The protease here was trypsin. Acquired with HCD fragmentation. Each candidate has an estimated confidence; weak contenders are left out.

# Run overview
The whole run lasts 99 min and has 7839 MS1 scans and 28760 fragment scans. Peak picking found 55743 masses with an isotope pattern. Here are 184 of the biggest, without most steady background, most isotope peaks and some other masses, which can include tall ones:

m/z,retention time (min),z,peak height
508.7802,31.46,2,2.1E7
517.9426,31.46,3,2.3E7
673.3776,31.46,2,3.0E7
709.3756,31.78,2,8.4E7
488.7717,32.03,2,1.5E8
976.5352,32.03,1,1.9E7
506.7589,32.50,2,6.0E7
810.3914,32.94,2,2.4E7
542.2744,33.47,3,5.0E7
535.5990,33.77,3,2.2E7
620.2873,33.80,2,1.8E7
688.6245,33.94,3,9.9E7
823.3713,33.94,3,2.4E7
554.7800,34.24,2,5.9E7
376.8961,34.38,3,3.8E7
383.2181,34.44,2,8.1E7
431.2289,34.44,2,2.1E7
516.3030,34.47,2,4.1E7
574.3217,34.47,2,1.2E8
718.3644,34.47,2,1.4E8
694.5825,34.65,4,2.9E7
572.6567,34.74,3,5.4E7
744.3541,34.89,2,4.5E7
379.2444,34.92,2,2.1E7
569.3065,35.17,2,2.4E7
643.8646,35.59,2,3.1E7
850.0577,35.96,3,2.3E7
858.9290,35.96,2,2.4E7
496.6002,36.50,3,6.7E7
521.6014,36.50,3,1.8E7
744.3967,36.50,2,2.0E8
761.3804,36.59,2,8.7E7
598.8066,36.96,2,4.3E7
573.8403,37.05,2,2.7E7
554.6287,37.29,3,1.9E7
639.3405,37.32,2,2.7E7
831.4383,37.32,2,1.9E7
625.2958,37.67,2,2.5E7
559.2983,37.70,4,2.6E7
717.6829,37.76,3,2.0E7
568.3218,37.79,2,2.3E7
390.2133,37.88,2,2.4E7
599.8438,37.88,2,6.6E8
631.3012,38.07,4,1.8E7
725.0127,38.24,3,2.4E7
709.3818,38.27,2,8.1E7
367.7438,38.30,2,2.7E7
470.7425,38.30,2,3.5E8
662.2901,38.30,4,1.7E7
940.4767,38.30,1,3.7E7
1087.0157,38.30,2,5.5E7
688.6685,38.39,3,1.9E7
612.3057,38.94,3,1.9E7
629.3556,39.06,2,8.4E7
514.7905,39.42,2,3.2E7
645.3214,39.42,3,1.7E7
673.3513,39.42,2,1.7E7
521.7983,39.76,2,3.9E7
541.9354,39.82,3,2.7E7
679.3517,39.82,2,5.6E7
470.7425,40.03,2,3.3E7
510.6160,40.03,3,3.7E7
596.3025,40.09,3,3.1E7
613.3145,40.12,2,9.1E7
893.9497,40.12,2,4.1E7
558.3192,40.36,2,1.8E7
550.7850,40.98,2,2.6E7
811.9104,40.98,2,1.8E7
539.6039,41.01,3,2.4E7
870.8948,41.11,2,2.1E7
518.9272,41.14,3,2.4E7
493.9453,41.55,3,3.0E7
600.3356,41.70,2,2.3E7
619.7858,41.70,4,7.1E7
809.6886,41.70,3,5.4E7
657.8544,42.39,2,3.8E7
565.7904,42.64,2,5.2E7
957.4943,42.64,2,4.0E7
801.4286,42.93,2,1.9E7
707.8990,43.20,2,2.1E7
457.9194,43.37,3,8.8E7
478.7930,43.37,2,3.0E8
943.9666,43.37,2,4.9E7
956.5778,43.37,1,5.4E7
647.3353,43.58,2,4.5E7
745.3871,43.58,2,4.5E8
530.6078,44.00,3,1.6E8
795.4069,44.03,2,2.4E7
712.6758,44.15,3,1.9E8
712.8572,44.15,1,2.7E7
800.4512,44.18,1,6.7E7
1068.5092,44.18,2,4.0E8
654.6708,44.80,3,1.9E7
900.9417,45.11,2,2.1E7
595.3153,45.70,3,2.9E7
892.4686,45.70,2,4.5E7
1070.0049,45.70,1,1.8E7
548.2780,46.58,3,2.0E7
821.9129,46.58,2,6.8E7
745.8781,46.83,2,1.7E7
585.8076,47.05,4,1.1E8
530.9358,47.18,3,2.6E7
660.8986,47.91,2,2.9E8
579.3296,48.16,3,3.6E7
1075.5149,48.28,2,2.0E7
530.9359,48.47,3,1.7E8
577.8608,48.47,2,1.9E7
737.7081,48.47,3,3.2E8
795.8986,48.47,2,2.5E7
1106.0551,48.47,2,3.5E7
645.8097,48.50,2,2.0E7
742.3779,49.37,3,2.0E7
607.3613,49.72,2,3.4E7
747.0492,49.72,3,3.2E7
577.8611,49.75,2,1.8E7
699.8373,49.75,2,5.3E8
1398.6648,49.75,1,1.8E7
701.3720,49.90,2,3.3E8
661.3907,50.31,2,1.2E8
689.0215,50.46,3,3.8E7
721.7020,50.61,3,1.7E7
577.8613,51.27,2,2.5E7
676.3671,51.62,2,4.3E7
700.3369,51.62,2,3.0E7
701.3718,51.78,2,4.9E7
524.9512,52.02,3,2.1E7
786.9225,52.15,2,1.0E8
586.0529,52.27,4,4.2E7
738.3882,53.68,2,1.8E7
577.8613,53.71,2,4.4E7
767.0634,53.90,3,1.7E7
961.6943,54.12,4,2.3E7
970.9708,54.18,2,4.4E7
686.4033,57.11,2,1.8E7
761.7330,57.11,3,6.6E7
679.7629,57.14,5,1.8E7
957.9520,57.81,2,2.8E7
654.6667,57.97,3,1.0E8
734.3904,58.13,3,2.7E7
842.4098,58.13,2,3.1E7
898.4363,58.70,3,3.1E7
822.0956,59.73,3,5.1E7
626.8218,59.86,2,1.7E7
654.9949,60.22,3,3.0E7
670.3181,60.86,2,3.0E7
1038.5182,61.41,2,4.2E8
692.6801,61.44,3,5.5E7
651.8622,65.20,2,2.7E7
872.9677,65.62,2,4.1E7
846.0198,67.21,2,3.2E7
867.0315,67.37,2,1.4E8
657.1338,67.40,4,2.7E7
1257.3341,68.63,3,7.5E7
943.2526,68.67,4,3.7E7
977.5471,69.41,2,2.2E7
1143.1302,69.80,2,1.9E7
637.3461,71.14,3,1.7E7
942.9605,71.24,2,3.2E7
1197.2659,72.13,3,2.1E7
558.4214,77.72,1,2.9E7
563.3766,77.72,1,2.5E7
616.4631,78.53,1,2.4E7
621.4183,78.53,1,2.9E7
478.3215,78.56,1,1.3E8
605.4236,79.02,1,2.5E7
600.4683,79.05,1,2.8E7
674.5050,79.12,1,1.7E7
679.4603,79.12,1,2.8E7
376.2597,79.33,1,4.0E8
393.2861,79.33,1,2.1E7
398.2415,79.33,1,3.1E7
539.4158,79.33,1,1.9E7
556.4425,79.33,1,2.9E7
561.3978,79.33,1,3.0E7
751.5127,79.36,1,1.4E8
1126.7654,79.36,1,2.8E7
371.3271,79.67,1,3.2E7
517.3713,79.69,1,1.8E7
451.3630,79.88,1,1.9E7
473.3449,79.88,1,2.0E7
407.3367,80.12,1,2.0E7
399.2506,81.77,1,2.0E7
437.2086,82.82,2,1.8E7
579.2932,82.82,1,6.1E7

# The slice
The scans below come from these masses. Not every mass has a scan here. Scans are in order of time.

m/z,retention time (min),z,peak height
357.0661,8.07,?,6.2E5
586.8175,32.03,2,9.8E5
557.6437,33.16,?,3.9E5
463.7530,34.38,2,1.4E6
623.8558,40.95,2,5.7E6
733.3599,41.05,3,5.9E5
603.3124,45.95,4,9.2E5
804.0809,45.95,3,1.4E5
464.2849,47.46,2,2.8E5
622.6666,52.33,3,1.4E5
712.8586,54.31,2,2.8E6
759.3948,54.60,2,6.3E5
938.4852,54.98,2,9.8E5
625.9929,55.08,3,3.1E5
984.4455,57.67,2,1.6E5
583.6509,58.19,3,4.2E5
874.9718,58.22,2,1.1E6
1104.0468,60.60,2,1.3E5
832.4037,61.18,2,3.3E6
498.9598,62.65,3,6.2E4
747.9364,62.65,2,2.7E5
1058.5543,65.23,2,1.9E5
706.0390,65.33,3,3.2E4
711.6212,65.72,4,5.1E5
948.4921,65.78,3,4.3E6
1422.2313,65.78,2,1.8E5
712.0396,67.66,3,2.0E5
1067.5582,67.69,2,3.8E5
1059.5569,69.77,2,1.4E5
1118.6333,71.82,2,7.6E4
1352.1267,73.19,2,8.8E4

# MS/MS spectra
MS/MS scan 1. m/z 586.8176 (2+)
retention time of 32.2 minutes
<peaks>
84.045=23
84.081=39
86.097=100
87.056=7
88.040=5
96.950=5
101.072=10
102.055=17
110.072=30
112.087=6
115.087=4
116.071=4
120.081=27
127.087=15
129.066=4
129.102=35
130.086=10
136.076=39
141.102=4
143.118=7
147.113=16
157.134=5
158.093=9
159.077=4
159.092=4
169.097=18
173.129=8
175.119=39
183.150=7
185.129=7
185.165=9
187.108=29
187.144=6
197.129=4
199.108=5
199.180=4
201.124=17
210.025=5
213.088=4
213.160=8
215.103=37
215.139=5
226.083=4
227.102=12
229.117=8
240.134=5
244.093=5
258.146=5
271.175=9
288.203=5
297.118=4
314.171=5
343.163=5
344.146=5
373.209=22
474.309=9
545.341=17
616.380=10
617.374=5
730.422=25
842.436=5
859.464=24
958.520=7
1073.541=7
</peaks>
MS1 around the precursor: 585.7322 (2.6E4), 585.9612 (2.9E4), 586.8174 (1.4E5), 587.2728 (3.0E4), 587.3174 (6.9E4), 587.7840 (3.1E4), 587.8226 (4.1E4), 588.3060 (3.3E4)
Hits: {"VDVENAASVIR": "near certain, 99%"}
Annotation: 84.045 -> imm. E-H2O, 86.097 -> imm. L/I, 87.056 -> imm. N, 88.040 -> imm. D, 102.055 -> imm. E, 112.087 -> imm. R-NH3, 158.093 -> y1-NH3, 159.077 -> int AS, 175.119 -> y1, 185.165 -> int VI-CO, 187.108 -> a2, 201.124 -> int VE-CO, 213.160 -> int VI, 215.103 -> b2, 226.083 -> int EN-H2O, 229.117 -> int VE, 240.134 -> int ASV-H2O, 244.093 -> int EN, 258.146 -> int ASV, 271.175 -> y2-NH3, 288.203 -> y2, 314.171 -> b3, 343.163 -> int VEN, 344.146 -> int DVE, 545.341 -> y5, 616.380 -> y6, 730.422 -> y7, 842.436 -> y8-NH3, 859.464 -> y8

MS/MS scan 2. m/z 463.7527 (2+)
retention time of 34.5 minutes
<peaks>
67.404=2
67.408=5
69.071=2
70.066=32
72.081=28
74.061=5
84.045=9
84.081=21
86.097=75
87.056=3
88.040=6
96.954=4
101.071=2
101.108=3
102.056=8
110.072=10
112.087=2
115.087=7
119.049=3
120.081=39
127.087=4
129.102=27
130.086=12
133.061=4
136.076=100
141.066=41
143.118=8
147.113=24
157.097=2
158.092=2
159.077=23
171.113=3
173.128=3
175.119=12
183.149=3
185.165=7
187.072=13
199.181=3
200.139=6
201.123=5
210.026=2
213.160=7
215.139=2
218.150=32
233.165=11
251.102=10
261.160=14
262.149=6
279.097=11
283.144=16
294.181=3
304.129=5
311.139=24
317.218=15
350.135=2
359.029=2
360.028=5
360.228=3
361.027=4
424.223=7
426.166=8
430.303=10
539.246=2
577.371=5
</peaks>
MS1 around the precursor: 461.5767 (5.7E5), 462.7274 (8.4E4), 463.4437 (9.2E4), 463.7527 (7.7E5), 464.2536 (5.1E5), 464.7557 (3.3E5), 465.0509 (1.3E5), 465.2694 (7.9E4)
Hits: {"ADYFLVAK": "near certain, 99%"}
Annotation: 72.081 -> imm. V, 84.081 -> imm. K-NH3, 86.097 -> imm. L/I, 88.040 -> imm. D, 101.108 -> imm. K, 120.081 -> imm. F, 129.102 -> y1-H2O, 130.086 -> y1-NH3, 136.076 -> imm. Y, 143.118 -> int VA-CO, 147.113 -> y1, 159.077 -> a2, 171.113 -> int VA, 185.165 -> int LV-CO, 187.072 -> b2, 200.139 -> y2-H2O, 201.123 -> y2-NH3, 213.160 -> int LV, 218.150 -> y2, 233.165 -> int FL-CO, 251.102 -> int DY-CO, 261.160 -> int FL, 279.097 -> int DY, 283.144 -> int YF-CO, 311.139 -> int YF, 317.218 -> y3, 350.135 -> b3, 360.228 -> int FLV, 424.223 -> int YFL, 426.166 -> int DYF, 430.303 -> y4, 577.371 -> y5

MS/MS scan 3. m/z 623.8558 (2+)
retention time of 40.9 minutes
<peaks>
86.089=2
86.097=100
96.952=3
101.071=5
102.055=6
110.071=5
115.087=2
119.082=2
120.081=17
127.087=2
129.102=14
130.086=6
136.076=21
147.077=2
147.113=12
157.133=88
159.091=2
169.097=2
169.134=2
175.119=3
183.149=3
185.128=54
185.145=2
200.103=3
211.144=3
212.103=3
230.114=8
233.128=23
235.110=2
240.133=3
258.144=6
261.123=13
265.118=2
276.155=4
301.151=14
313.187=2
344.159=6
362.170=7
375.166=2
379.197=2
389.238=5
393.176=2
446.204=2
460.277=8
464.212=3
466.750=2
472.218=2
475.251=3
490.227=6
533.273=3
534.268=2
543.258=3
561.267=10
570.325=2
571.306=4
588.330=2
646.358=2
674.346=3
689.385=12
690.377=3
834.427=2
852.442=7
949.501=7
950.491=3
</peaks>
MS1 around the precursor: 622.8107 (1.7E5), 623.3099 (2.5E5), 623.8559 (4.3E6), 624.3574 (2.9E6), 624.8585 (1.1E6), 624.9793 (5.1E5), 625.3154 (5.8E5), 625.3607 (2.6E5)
Hits: {"AILPYTQALEK": "near certain, 99%"}
Annotation: 86.097 -> imm. L/I, 101.071 -> imm. Q, 102.055 -> imm. E, 129.102 -> y1-H2O, 130.086 -> y1-NH3, 136.076 -> imm. Y, 147.113 -> y1, 157.133 -> a2, 183.149 -> int LP-CO, 185.128 -> b2, 200.103 -> int QA, 211.144 -> int LP, 212.103 -> int TQ-H2O, 230.114 -> int TQ, 233.128 -> int PY-CO, 258.144 -> y2-H2O, 261.123 -> int PY, 265.118 -> int YT, 276.155 -> y2, 301.151 -> int TQA, 313.187 -> int QAL, 344.159 -> int PYT-H2O, 362.170 -> int PYT, 375.166 -> int YTQ-H2O, 389.238 -> y3, 393.176 -> int YTQ, 460.277 -> y4, 464.212 -> int YTQA, 475.251 -> y8 2+, 490.227 -> int PYTQ, 561.267 -> int PYTQA, 570.325 -> y5-H2O, 571.306 -> y5-NH3, 588.330 -> y5, 674.346 -> int PYTQAL, 689.385 -> y6, 834.427 -> y7-H2O, 852.442 -> y7, 949.501 -> y8

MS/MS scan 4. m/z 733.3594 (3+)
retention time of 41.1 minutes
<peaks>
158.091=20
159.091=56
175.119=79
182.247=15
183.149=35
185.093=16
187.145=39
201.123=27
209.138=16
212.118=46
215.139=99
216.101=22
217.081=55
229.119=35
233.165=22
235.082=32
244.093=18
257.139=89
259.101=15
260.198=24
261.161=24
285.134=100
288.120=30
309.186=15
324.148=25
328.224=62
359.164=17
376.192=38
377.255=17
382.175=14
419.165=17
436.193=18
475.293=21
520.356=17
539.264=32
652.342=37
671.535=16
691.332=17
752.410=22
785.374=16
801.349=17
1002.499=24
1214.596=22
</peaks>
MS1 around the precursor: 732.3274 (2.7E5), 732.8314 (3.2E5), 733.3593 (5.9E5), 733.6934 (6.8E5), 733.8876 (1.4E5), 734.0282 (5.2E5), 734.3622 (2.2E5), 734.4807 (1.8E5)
Hits: {"HFSEAIDLAPDNHVLYSNR": "very likely, 90%"}
Annotation: 158.091 -> y1-NH3, 175.119 -> y1, 257.139 -> a2, 285.134 -> b2, 288.120 -> int SEA, 359.164 -> y3-NH3, 376.192 -> y3, 539.264 -> y4, 652.342 -> y5, 1002.499 -> y8, 1214.596 -> y10

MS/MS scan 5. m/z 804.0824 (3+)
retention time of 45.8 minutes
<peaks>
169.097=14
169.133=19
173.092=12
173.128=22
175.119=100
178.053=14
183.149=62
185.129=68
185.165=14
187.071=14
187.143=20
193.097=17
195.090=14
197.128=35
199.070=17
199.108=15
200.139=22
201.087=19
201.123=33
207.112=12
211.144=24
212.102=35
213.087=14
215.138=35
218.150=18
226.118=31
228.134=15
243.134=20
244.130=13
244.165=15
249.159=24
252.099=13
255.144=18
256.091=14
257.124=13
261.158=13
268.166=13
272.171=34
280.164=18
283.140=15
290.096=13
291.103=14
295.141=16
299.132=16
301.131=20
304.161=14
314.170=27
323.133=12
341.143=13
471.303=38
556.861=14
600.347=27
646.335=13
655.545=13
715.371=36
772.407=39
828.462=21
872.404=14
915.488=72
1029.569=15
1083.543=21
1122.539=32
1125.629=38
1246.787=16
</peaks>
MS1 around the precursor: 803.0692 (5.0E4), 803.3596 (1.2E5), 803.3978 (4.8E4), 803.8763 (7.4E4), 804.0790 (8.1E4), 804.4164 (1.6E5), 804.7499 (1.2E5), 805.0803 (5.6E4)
Hits: {"AIELHGSELDGYPLSIDEAKPR": "near certain, 99%"}
Annotation: 175.119 -> y1, 185.129 -> b2, 255.144 -> y2-NH3, 272.171 -> y2, 314.170 -> b3, 471.303 -> y4, 600.347 -> y5, 715.371 -> y6, 828.462 -> y7, 915.488 -> y8, 1122.539 -> b11, 1125.629 -> y10

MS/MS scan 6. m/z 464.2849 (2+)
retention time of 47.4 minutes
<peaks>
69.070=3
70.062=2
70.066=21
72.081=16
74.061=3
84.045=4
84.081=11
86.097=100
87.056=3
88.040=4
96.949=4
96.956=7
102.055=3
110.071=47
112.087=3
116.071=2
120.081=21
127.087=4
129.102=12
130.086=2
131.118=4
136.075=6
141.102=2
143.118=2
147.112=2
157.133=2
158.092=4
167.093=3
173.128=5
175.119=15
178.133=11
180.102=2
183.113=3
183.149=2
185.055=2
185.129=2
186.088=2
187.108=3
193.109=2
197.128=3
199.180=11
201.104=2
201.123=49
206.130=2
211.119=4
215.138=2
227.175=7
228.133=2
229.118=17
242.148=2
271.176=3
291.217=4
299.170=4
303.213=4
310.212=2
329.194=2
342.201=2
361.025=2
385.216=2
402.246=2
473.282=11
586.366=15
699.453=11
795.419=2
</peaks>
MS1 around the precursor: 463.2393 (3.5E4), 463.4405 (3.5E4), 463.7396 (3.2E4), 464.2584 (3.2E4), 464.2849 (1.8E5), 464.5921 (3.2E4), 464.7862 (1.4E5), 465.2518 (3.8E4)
Hits: {"DLLLANLR": "likely, 70%", "none of these": "long shot, 30%"}
Annotation: 86.097 -> imm. L/I, 87.056 -> imm. N, 88.040 -> a1, 112.087 -> imm. R-NH3, 157.133 -> int LA-CO, 158.092 -> y1-NH3, 175.119 -> y1, 185.129 -> int LA, 186.088 -> int AN, 199.180 -> int LL-CO, 201.123 -> a2, 227.175 -> int LL, 228.133 -> int NL, 229.118 -> b2, 271.176 -> y2-NH3, 299.170 -> int LAN, 342.201 -> b3, 385.216 -> y3-NH3, 402.246 -> y3, 473.282 -> y4, 586.366 -> y5, 699.453 -> y6

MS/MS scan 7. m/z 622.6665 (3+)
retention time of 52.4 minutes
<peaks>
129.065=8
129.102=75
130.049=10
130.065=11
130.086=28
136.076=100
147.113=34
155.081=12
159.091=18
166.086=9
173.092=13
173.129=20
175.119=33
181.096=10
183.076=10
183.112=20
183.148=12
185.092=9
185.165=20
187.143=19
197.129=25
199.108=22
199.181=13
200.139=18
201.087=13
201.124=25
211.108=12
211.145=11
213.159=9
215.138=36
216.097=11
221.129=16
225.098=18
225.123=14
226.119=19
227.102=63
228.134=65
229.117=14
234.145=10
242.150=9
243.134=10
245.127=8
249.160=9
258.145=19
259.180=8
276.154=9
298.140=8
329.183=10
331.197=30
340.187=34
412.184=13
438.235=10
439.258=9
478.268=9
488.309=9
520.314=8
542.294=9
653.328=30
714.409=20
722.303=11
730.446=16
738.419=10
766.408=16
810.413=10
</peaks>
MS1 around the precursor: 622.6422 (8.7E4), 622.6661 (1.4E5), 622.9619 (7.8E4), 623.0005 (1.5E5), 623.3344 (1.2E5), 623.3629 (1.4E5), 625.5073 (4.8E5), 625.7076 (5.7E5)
Hits: {"LPQGEQLLDSAPEIVEK": "very likely, 90%"}
Annotation: 129.102 -> y1-H2O, 130.086 -> y1-NH3, 147.113 -> y1, 183.148 -> a2, 211.145 -> b2, 258.145 -> y2-H2O, 276.154 -> y2, 488.309 -> y4, 653.328 -> b6, 714.409 -> y6, 738.419 -> a7, 766.408 -> b7

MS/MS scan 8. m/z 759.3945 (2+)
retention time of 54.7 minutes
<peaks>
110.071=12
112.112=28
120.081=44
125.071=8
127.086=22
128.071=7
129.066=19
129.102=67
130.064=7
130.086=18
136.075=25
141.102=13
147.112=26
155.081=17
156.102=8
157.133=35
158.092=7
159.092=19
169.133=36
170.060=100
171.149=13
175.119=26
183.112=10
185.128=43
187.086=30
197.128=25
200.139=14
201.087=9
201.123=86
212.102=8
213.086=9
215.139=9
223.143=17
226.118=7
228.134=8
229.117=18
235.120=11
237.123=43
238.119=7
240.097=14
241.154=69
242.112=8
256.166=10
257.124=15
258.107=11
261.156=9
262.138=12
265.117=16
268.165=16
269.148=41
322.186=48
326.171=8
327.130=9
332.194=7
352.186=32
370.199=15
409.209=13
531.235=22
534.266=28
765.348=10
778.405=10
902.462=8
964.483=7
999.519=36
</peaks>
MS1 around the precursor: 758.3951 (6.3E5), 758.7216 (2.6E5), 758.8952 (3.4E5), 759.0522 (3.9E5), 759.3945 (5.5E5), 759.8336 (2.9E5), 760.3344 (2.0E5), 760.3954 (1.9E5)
Hits: {"ALAEPVESLFEAGGK": "very likely, 90%"}
Annotation: 120.081 -> imm. F, 129.102 -> y1-H2O, 130.086 -> y1-NH3, 147.112 -> y1, 157.133 -> a2, 185.128 -> b2, 256.166 -> b3, 261.156 -> y3, 332.194 -> y4

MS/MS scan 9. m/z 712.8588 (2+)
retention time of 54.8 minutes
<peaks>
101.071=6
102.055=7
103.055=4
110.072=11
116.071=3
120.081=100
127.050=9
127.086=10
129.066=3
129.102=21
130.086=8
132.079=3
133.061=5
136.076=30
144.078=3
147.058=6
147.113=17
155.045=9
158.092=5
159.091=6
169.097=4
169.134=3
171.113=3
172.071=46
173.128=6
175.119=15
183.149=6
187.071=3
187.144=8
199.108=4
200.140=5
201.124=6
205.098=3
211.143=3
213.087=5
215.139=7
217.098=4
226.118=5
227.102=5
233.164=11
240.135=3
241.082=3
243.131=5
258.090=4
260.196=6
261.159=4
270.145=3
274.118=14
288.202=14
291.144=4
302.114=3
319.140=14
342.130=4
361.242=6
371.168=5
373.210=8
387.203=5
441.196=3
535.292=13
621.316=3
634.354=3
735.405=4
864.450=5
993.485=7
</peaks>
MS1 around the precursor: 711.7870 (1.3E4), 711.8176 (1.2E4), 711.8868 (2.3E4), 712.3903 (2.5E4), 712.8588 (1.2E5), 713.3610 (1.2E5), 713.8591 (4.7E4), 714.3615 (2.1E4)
Hits: {"GNFLEETVC(+71.04)TLK": "very likely, 90%"}
Annotation: 102.055 -> imm. E, 120.081 -> imm. F, 129.102 -> y1-H2O, 130.086 -> y1-NH3, 144.078 -> a2, 147.113 -> y1, 155.045 -> b2-NH3, 172.071 -> b2, 173.128 -> int TV-CO, 187.144 -> int TL-CO, 201.124 -> int TV, 215.139 -> int TL, 233.164 -> int FL-CO, 243.131 -> int LE, 260.196 -> y2, 261.159 -> int FL, 291.144 -> a3, 302.114 -> b3-NH3, 319.140 -> b3, 361.242 -> y3, 535.292 -> y4, 634.354 -> y5, 735.405 -> y6, 864.450 -> y7, 993.485 -> y8

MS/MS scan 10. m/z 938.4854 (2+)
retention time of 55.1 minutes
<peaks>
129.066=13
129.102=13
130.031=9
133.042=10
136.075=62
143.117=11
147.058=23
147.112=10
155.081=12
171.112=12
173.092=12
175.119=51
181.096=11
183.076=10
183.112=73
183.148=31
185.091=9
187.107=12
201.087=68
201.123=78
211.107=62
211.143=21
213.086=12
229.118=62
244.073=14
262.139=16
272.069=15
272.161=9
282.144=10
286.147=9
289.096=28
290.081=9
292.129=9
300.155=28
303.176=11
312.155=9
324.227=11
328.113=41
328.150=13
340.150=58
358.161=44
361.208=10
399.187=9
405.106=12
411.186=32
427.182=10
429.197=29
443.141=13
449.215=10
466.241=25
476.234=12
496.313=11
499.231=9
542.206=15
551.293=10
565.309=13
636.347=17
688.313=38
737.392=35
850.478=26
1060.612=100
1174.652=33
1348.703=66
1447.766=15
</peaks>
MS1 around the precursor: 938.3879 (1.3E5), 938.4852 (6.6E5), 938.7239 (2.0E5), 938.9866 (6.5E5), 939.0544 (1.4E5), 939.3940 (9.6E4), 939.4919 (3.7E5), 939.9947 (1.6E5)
Hits: {"EVEAVC(+71.04)NPIITAVYQR": "very likely, 90%"}
Annotation: 136.075 -> imm. Y, 143.117 -> int AV-CO, 155.081 -> int TA-H2O, 171.112 -> int AV, 173.092 -> int TA, 175.119 -> y1, 183.076 -> int EA-H2O, 183.148 -> int PI-CO, 201.087 -> int EA, 201.123 -> a2, 211.107 -> b2-H2O, 211.143 -> int PI, 229.118 -> b2, 272.161 -> int TAV, 282.144 -> int VEA-H2O, 286.147 -> y2-NH3, 289.096 -> int C(+71.04)N, 292.129 -> int YQ, 300.155 -> int VEA, 303.176 -> y2, 324.227 -> int PII, 340.150 -> b3-H2O, 358.161 -> b3, 411.186 -> b4-H2O, 429.197 -> b4, 449.215 -> y3-NH3, 466.241 -> y3, 496.313 -> int PIITA, 499.231 -> int C(+71.04)NPI, 565.309 -> y4, 636.347 -> y5, 737.392 -> y6, 850.478 -> y7, 1060.612 -> y9, 1174.652 -> y10, 1348.703 -> y11, 1447.766 -> y12

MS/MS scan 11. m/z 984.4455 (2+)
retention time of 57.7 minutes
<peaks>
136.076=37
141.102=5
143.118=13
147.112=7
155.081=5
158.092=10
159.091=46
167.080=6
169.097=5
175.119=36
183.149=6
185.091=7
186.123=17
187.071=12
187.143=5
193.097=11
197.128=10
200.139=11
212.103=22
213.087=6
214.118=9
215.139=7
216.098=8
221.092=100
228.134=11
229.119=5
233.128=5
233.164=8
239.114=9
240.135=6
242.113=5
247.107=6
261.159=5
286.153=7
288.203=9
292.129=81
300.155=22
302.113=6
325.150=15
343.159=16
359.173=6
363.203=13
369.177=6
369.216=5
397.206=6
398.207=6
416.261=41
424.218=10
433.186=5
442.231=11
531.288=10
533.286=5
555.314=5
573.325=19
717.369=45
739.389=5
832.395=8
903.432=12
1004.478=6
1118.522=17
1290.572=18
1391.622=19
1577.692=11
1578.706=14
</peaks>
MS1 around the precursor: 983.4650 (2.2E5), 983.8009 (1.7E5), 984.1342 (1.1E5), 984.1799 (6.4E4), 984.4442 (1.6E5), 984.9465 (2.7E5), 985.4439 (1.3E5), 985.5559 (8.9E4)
Hits: {"YGAVWTGDNTADWDQLR": "near certain, 99%"}
Annotation: 136.076 -> imm. Y, 158.092 -> y1-NH3, 159.091 -> imm. W, 175.119 -> y1, 187.071 -> int AD, 193.097 -> a2, 216.098 -> int NT, 221.092 -> b2, 228.134 -> int GAV, 286.153 -> int VW, 288.203 -> y2, 292.129 -> b3, 302.113 -> int DW, 416.261 -> y3, 531.288 -> y4, 717.369 -> y5, 832.395 -> y6, 903.432 -> y7, 1004.478 -> y8, 1118.522 -> y9, 1290.572 -> y11, 1391.622 -> y12, 1577.692 -> y13, 1578.706 -> y13 isotope

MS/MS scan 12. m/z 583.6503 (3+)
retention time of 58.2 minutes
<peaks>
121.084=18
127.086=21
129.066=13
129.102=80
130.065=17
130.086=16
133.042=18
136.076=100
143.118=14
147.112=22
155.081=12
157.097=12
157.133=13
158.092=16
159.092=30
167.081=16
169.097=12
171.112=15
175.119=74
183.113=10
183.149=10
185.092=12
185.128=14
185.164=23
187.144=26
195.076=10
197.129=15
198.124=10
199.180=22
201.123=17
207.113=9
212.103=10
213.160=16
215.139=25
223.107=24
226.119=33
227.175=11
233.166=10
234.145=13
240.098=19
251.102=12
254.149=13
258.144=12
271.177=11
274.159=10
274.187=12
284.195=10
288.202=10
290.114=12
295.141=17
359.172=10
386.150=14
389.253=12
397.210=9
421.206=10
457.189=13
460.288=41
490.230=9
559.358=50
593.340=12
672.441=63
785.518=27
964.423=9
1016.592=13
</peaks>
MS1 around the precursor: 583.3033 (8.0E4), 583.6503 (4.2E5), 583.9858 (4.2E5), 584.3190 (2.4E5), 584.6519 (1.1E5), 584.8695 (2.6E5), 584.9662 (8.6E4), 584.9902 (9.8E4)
Hits: {"YSGLSPQC(+57.02)AIIVATIR": "near certain, 99%"}
Annotation: 133.042 -> imm. C(cam), 136.076 -> imm. Y, 158.092 -> y1-NH3, 175.119 -> y1, 223.107 -> a2, 251.102 -> b2, 258.144 -> int SGL, 271.177 -> y2-NH3, 284.195 -> int IVA, 288.202 -> y2, 290.114 -> b3-H2O, 386.150 -> int PQC(+57.02), 389.253 -> y3, 421.206 -> b4, 457.189 -> int PQC(+57.02)A, 460.288 -> y4, 490.230 -> b5-H2O, 559.358 -> y5, 672.441 -> y6, 785.518 -> y7, 964.423 -> b9, 1016.592 -> y9

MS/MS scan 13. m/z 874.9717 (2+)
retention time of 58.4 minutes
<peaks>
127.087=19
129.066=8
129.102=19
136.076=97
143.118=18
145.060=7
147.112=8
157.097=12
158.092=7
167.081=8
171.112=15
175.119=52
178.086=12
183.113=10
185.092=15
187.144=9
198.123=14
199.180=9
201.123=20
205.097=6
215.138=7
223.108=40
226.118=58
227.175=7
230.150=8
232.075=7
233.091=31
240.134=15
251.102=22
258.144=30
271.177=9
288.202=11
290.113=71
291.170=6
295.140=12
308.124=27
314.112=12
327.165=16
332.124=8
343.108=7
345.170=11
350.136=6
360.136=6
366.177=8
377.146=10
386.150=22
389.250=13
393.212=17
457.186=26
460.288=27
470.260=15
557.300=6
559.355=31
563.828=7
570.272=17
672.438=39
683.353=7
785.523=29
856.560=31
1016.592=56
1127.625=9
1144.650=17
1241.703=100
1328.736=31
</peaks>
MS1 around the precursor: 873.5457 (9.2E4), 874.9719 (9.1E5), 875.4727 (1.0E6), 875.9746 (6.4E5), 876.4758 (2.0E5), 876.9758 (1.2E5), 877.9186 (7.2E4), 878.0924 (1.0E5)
The same neutral mass as scan 12, in a different charge state and at about the same time. The peaks in common include that scan's y1, y2, y3, y4, y5, y6, y7 and y9.
Hits: {"YSGLSPQC(+57.02)AIIVATIR": "near certain, 99%"}
Annotation: 136.076 -> imm. Y, 143.118 -> int GL-CO, 145.060 -> int SG, 157.097 -> int SP-CO, 158.092 -> y1-NH3, 167.081 -> int SP-H2O, 171.112 -> int GL, 175.119 -> y1, 183.113 -> int LS-H2O, 185.092 -> int SP, 187.144 -> int TI-CO, 198.123 -> int PQ-CO, 199.180 -> int II-CO, 201.123 -> int LS, 215.138 -> int TI, 223.108 -> a2, 226.118 -> int PQ, 227.175 -> int II, 232.075 -> int C(+57.02)A, 233.091 -> b2-H2O, 240.134 -> int SGL-H2O, 251.102 -> b2, 258.144 -> int SGL, 271.177 -> y2-NH3, 288.202 -> y2, 290.113 -> b3-H2O, 308.124 -> b3, 360.136 -> int QC(+57.02)A, 386.150 -> int PQC(+57.02), 389.250 -> y3, 457.186 -> int PQC(+57.02)A, 460.288 -> y4, 559.355 -> y5, 563.828 -> y10-H2O 2+, 570.272 -> int PQC(+57.02)AI, 672.438 -> y6, 683.353 -> int PQC(+57.02)AII, 785.523 -> y7, 856.560 -> y8, 1016.592 -> y9, 1127.625 -> y10-NH3, 1144.650 -> y10, 1241.703 -> y11, 1328.736 -> y12

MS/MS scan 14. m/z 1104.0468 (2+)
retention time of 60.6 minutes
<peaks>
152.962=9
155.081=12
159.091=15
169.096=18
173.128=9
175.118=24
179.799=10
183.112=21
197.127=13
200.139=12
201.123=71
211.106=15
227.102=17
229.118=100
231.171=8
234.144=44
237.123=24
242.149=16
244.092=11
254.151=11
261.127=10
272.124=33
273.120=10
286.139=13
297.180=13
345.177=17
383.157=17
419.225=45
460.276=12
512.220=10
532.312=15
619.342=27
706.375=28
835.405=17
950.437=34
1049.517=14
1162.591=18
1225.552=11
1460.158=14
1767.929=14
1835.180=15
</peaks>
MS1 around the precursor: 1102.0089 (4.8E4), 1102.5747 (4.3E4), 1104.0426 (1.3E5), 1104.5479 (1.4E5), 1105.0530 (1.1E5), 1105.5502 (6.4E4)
Hits: {"VEVGDLGNNFLVDESSLGQSK": "near certain, 99%"}
Annotation: 201.123 -> a2, 211.106 -> b2-H2O, 229.118 -> b2, 234.144 -> y2, 272.124 -> int VGD, 273.120 -> int GQS, 286.139 -> int EVG, 345.177 -> y3-NH3, 419.225 -> y4, 532.312 -> y5, 619.342 -> y6, 706.375 -> y7, 835.405 -> y8, 950.437 -> y9, 1049.517 -> y10, 1162.591 -> y11

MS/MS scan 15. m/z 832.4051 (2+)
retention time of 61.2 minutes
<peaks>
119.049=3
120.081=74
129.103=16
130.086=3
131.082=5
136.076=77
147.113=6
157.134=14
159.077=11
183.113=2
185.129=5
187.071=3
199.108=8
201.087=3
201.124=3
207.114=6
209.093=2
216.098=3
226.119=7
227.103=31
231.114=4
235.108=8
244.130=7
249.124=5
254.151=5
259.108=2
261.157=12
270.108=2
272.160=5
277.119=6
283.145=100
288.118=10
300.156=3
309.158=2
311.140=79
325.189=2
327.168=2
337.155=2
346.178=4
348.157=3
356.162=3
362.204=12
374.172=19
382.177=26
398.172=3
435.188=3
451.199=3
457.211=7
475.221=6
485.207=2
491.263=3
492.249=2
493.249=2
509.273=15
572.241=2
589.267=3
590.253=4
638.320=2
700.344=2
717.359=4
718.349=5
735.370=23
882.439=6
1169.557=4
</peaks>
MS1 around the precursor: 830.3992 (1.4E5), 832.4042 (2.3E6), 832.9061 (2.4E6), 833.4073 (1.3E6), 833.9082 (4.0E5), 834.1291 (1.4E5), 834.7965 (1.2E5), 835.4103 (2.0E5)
Hits: {"FYAISAEFPEFTNK": "near certain, 99%"}
Annotation: 120.081 -> imm. F, 129.103 -> y1-H2O, 130.086 -> y1-NH3, 131.082 -> int SA-CO, 136.076 -> imm. Y, 147.113 -> y1, 157.134 -> int AI-CO, 159.077 -> int SA, 183.113 -> int IS-H2O, 185.129 -> int AI, 199.108 -> int PE-CO, 201.087 -> int AE, 201.124 -> int IS, 207.114 -> int YA-CO, 209.093 -> int PE-H2O, 216.098 -> int TN, 227.103 -> int PE, 231.114 -> int FT-H2O, 235.108 -> int YA, 244.130 -> y2-NH3, 249.124 -> int FT, 254.151 -> int AIS-H2O, 259.108 -> int EF-H2O, 261.157 -> y2, 270.108 -> int SAE-H2O, 272.160 -> int AIS, 277.119 -> int EF, 283.145 -> a2, 288.118 -> int SAE, 311.140 -> b2, 348.157 -> int AEF, 356.162 -> int EFP-H2O, 362.204 -> y3, 374.172 -> int EFP, 382.177 -> b3, 435.188 -> int SAEF, 475.221 -> int PEFT, 491.263 -> y4-H2O, 492.249 -> y4-NH3, 509.273 -> y4, 589.267 -> int PEFTN, 638.320 -> y5, 717.359 -> y6-H2O, 718.349 -> y6-NH3, 735.370 -> y6, 882.439 -> y7, 1169.557 -> y10

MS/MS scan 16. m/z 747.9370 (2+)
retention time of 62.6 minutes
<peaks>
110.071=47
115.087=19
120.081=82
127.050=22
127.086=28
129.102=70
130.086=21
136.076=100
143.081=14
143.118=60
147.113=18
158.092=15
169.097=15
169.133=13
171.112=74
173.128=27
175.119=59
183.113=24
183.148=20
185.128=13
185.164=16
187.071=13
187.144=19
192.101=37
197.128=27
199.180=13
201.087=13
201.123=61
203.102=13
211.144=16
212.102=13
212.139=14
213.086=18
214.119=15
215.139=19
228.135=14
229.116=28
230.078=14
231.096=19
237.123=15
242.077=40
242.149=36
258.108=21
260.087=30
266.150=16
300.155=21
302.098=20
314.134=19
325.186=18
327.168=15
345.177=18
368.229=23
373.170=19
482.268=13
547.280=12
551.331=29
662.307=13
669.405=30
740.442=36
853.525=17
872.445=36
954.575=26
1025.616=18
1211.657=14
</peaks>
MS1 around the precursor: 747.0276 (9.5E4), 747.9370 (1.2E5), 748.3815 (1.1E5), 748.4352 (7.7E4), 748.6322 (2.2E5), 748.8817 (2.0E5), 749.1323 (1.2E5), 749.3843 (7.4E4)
Hits: {"AVLDAATIAGLNPLR": "near certain, 99%"}
Annotation: 143.118 -> a2, 158.092 -> y1-NH3, 171.112 -> b2, 175.119 -> y1, 242.149 -> int IAG, 258.108 -> int DAA, 300.155 -> int LDA, 325.186 -> int LNP, 368.229 -> y3-NH3, 482.268 -> y4-NH3, 669.405 -> y6, 740.442 -> y7, 853.525 -> y8, 954.575 -> y9, 1025.616 -> y10

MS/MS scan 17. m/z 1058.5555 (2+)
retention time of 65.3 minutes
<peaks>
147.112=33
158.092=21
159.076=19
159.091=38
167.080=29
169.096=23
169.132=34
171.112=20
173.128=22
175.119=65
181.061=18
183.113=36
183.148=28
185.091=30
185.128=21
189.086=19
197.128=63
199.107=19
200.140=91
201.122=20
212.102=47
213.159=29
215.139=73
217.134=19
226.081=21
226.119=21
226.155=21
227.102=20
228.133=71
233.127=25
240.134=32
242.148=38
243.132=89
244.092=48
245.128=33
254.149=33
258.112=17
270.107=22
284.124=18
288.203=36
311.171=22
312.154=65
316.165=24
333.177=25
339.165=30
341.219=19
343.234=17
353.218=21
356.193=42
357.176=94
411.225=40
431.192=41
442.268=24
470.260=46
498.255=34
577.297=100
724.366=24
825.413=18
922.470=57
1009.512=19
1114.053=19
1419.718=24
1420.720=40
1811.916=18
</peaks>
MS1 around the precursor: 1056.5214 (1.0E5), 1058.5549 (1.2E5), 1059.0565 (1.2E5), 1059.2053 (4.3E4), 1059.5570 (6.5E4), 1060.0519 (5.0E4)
Hits: {"LENIQVPVDVSPTFPFADK": "near certain, 99%"}
Annotation: 147.112 -> y1, 215.139 -> a2, 243.132 -> b2, 312.154 -> int PVD, 316.165 -> int PFA, 333.177 -> y3, 339.165 -> b3-H2O, 341.219 -> int IQV, 356.193 -> int NIQ, 357.176 -> b3, 411.225 -> int VPVD, 431.192 -> int PFAD, 442.268 -> a4, 470.260 -> b4, 498.255 -> int PVDVS, 577.297 -> y5, 724.366 -> y6, 825.413 -> y7, 922.470 -> y8, 1419.718 -> y13, 1420.720 -> y13 isotope

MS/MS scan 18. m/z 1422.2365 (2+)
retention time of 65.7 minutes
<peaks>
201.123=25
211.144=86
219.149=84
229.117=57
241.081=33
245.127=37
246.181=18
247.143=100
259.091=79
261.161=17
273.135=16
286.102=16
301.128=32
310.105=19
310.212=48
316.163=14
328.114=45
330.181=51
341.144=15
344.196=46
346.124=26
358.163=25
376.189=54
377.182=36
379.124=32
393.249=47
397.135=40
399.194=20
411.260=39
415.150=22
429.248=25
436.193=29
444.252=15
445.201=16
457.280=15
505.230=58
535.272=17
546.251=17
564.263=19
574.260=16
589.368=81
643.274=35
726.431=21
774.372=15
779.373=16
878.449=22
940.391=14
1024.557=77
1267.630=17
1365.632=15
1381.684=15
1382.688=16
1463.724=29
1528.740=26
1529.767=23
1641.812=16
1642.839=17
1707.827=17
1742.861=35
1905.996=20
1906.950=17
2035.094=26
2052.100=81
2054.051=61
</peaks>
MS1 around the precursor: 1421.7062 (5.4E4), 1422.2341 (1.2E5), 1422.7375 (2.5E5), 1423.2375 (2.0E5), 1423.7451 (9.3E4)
Hits: {"FVEESSIPLVTIFNNEPSNHPFVVK": "near certain, 98%"}
Annotation: 219.149 -> a2, 246.181 -> y2, 247.143 -> b2, 310.212 -> int PLV, 328.114 -> int EES-H2O, 341.144 -> int NEP, 344.196 -> int PFV, 346.124 -> int EES, 358.163 -> int VEE, 376.189 -> b3, 411.260 -> int SIPL, 436.193 -> int PSNH, 505.230 -> b4, 574.260 -> b5-H2O, 589.368 -> y5, 726.431 -> y6, 774.372 -> b7-H2O, 1024.557 -> y9, 1267.630 -> y11, 1381.684 -> y12, 1382.688 -> y12 isotope, 1528.740 -> y13, 1641.812 -> y14, 1742.861 -> y15, 2035.094 -> y18-NH3, 2052.100 -> y18

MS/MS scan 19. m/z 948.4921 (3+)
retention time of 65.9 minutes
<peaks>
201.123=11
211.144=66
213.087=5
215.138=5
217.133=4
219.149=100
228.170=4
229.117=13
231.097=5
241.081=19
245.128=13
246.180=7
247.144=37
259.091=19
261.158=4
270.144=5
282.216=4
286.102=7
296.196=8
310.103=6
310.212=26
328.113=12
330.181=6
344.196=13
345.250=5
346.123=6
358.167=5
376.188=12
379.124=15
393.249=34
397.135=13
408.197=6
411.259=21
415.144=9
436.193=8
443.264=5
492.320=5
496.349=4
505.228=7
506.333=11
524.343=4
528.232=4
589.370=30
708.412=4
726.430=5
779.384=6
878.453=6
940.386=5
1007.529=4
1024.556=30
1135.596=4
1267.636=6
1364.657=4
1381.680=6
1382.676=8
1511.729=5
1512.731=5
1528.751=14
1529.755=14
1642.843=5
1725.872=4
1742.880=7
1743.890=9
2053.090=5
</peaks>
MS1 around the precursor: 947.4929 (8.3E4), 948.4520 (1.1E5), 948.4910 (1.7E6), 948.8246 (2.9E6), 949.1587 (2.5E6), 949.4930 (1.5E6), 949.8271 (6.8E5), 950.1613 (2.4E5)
Same neutral mass as scan 18, at another charge and at about the same time. Shared peaks include that scan's y2, y5, y6, y9, y11, y12, y13 and y15.
Hits: {"FVEESSIPLVTIFNNEPSNHPFVVK": "near certain, 99%"}
Annotation: 219.149 -> a2, 228.170 -> y2-H2O, 246.180 -> y2, 247.144 -> b2, 310.212 -> int PLV, 328.113 -> int EES-H2O, 344.196 -> int PFV, 345.250 -> y3, 346.123 -> int EES, 376.188 -> b3, 411.259 -> int SIPL, 436.193 -> int PSNH, 443.264 -> int PFVV, 492.320 -> y4, 505.228 -> b4, 524.343 -> int PLVTI, 589.370 -> y5, 726.430 -> y6, 1007.529 -> y9-NH3, 1024.556 -> y9, 1135.596 -> y10-H2O, 1267.636 -> y11, 1364.657 -> y12-NH3, 1381.680 -> y12, 1382.676 -> y12 isotope, 1511.729 -> y13-NH3, 1512.731 -> y13-NH3 isotope, 1528.751 -> y13, 1529.755 -> y13 isotope, 1725.872 -> y15-NH3, 1742.880 -> y15, 1743.890 -> y15 isotope

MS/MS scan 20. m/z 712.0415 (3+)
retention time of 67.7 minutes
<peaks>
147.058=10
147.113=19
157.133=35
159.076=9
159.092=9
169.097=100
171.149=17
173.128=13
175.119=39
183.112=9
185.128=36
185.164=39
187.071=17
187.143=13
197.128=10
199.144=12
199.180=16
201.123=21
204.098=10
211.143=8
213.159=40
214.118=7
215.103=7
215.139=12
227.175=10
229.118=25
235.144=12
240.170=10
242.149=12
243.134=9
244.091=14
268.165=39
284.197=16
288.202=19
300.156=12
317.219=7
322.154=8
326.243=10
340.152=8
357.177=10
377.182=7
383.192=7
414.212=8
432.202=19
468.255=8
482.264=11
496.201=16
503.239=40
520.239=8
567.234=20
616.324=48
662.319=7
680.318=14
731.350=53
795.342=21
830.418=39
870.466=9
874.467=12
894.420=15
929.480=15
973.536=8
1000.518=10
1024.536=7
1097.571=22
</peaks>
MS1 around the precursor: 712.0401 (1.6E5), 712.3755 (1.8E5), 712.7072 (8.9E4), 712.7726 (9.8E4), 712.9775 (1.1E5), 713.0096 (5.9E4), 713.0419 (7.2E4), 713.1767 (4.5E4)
Hits: {"VLLQDFTGVPAVVDLAC(+71.04)M(+15.99)R": "very likely, 90%"}
Annotation: 175.119 -> y1, 185.164 -> a2, 213.159 -> b2, 268.165 -> int VPA, 300.156 -> int DLA, 322.154 -> y2, 326.243 -> b3, 357.177 -> int LQD, 432.202 -> y3-CH4SO, 482.264 -> int PAVVD, 496.201 -> y3, 503.239 -> y4-CH4SO, 567.234 -> y4, 616.324 -> y5-CH4SO, 680.318 -> y5, 731.350 -> y6-CH4SO, 795.342 -> y6, 830.418 -> y7-CH4SO, 874.467 -> b8, 894.420 -> y7, 973.536 -> b9, 1000.518 -> y9-CH4SO, 1097.571 -> y10-CH4SO

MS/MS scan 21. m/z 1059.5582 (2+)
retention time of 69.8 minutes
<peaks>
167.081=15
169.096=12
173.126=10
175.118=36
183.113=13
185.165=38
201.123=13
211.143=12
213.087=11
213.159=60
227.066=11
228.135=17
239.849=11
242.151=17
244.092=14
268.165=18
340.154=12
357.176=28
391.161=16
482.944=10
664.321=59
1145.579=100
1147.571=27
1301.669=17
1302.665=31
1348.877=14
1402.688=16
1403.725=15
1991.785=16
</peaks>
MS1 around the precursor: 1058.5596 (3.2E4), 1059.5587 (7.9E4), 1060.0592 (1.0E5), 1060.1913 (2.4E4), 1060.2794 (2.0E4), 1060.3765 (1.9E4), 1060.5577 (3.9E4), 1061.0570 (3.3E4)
Hits: {"VLLQDFTGVPAVVDLAC(+71.04)MR": "long shot, 35%", "none of these": "likely, 65%"}
Annotation: 169.096 -> int PA, 175.118 -> y1, 185.165 -> a2, 213.159 -> b2, 242.151 -> int LQ, 244.092 -> int QD, 268.165 -> int VPA, 357.176 -> int LQD, 391.161 -> int QDF, 664.321 -> y5, 1145.579 -> y10, 1301.669 -> y12

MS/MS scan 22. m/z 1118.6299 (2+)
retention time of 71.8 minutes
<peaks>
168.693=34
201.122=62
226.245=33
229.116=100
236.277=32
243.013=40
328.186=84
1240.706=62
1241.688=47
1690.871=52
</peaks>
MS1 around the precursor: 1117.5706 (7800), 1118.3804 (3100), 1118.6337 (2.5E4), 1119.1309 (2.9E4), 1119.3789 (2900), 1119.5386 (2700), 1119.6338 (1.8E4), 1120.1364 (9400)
Hits: {"DLVLSNGALIPLLSQLNEQAK": "toss-up, 60%", "none of these": "toss-up, 40%"}
Annotation: 201.122 -> a2, 229.116 -> b2, 328.186 -> b3, 1240.706 -> y11

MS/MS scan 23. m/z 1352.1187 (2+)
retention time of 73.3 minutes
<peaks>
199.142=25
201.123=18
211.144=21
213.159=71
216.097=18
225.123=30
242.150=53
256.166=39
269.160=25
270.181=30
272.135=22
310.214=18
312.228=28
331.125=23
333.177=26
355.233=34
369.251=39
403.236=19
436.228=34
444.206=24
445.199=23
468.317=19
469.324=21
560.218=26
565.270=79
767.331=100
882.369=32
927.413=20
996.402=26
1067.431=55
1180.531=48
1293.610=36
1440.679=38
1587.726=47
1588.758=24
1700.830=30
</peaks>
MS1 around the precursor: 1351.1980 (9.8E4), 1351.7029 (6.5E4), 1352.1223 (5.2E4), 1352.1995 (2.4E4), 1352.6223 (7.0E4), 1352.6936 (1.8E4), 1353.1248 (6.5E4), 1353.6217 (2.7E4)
Hits: {"LQSDLTDDDLFFLLANDSDEFNR": "near certain, 99%"}
Annotation: 216.097 -> int QS, 225.123 -> b2-NH3, 242.150 -> b2, 272.135 -> y2-NH3, 331.125 -> int QSD, 436.228 -> y3, 444.206 -> b4, 565.270 -> y4, 767.331 -> y6, 882.369 -> y7, 996.402 -> y8, 1067.431 -> y9, 1180.531 -> y10, 1293.610 -> y11, 1440.679 -> y12, 1587.726 -> y13, 1700.830 -> y14

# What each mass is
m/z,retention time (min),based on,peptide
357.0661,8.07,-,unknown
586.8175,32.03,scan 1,VDVENAASVIR
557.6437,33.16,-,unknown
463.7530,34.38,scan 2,ADYFLVAK
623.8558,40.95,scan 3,AILPYTQALEK
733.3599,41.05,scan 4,HFSEAIDLAPDNHVLYSNR
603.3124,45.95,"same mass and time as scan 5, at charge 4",AIELHGSELDGYPLSIDEAKPR
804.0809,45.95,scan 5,AIELHGSELDGYPLSIDEAKPR
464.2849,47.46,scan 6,DLLLANLR (uncertain)
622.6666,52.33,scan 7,LPQGEQLLDSAPEIVEK
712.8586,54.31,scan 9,GNFLEETVC(+71.04)TLK
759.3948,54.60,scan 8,ALAEPVESLFEAGGK
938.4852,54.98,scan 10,EVEAVC(+71.04)NPIITAVYQR
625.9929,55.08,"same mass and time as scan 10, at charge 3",EVEAVC(+71.04)NPIITAVYQR
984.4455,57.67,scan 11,YGAVWTGDNTADWDQLR
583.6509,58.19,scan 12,YSGLSPQC(+57.02)AIIVATIR
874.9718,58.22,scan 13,YSGLSPQC(+57.02)AIIVATIR
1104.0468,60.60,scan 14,VEVGDLGNNFLVDESSLGQSK
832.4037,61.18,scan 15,FYAISAEFPEFTNK
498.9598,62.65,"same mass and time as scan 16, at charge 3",AVLDAATIAGLNPLR
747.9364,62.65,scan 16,AVLDAATIAGLNPLR
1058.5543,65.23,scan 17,LENIQVPVDVSPTFPFADK
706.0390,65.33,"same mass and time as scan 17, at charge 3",LENIQVPVDVSPTFPFADK
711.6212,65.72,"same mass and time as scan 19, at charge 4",FVEESSIPLVTIFNNEPSNHPFVVK
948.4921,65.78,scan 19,FVEESSIPLVTIFNNEPSNHPFVVK
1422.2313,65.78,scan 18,FVEESSIPLVTIFNNEPSNHPFVVK
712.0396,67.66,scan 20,VLLQDFTGVPAVVDLAC(+71.04)M(+15.99)R
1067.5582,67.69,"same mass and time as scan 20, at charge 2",VLLQDFTGVPAVVDLAC(+71.04)M(+15.99)R
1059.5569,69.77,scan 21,VLLQDFTGVPAVVDLAC(+71.04)MR (only a guess)
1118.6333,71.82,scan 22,DLVLSNGALIPLLSQLNEQAK (uncertain)
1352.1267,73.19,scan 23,LQSDLTDDDLFFLLANDSDEFNR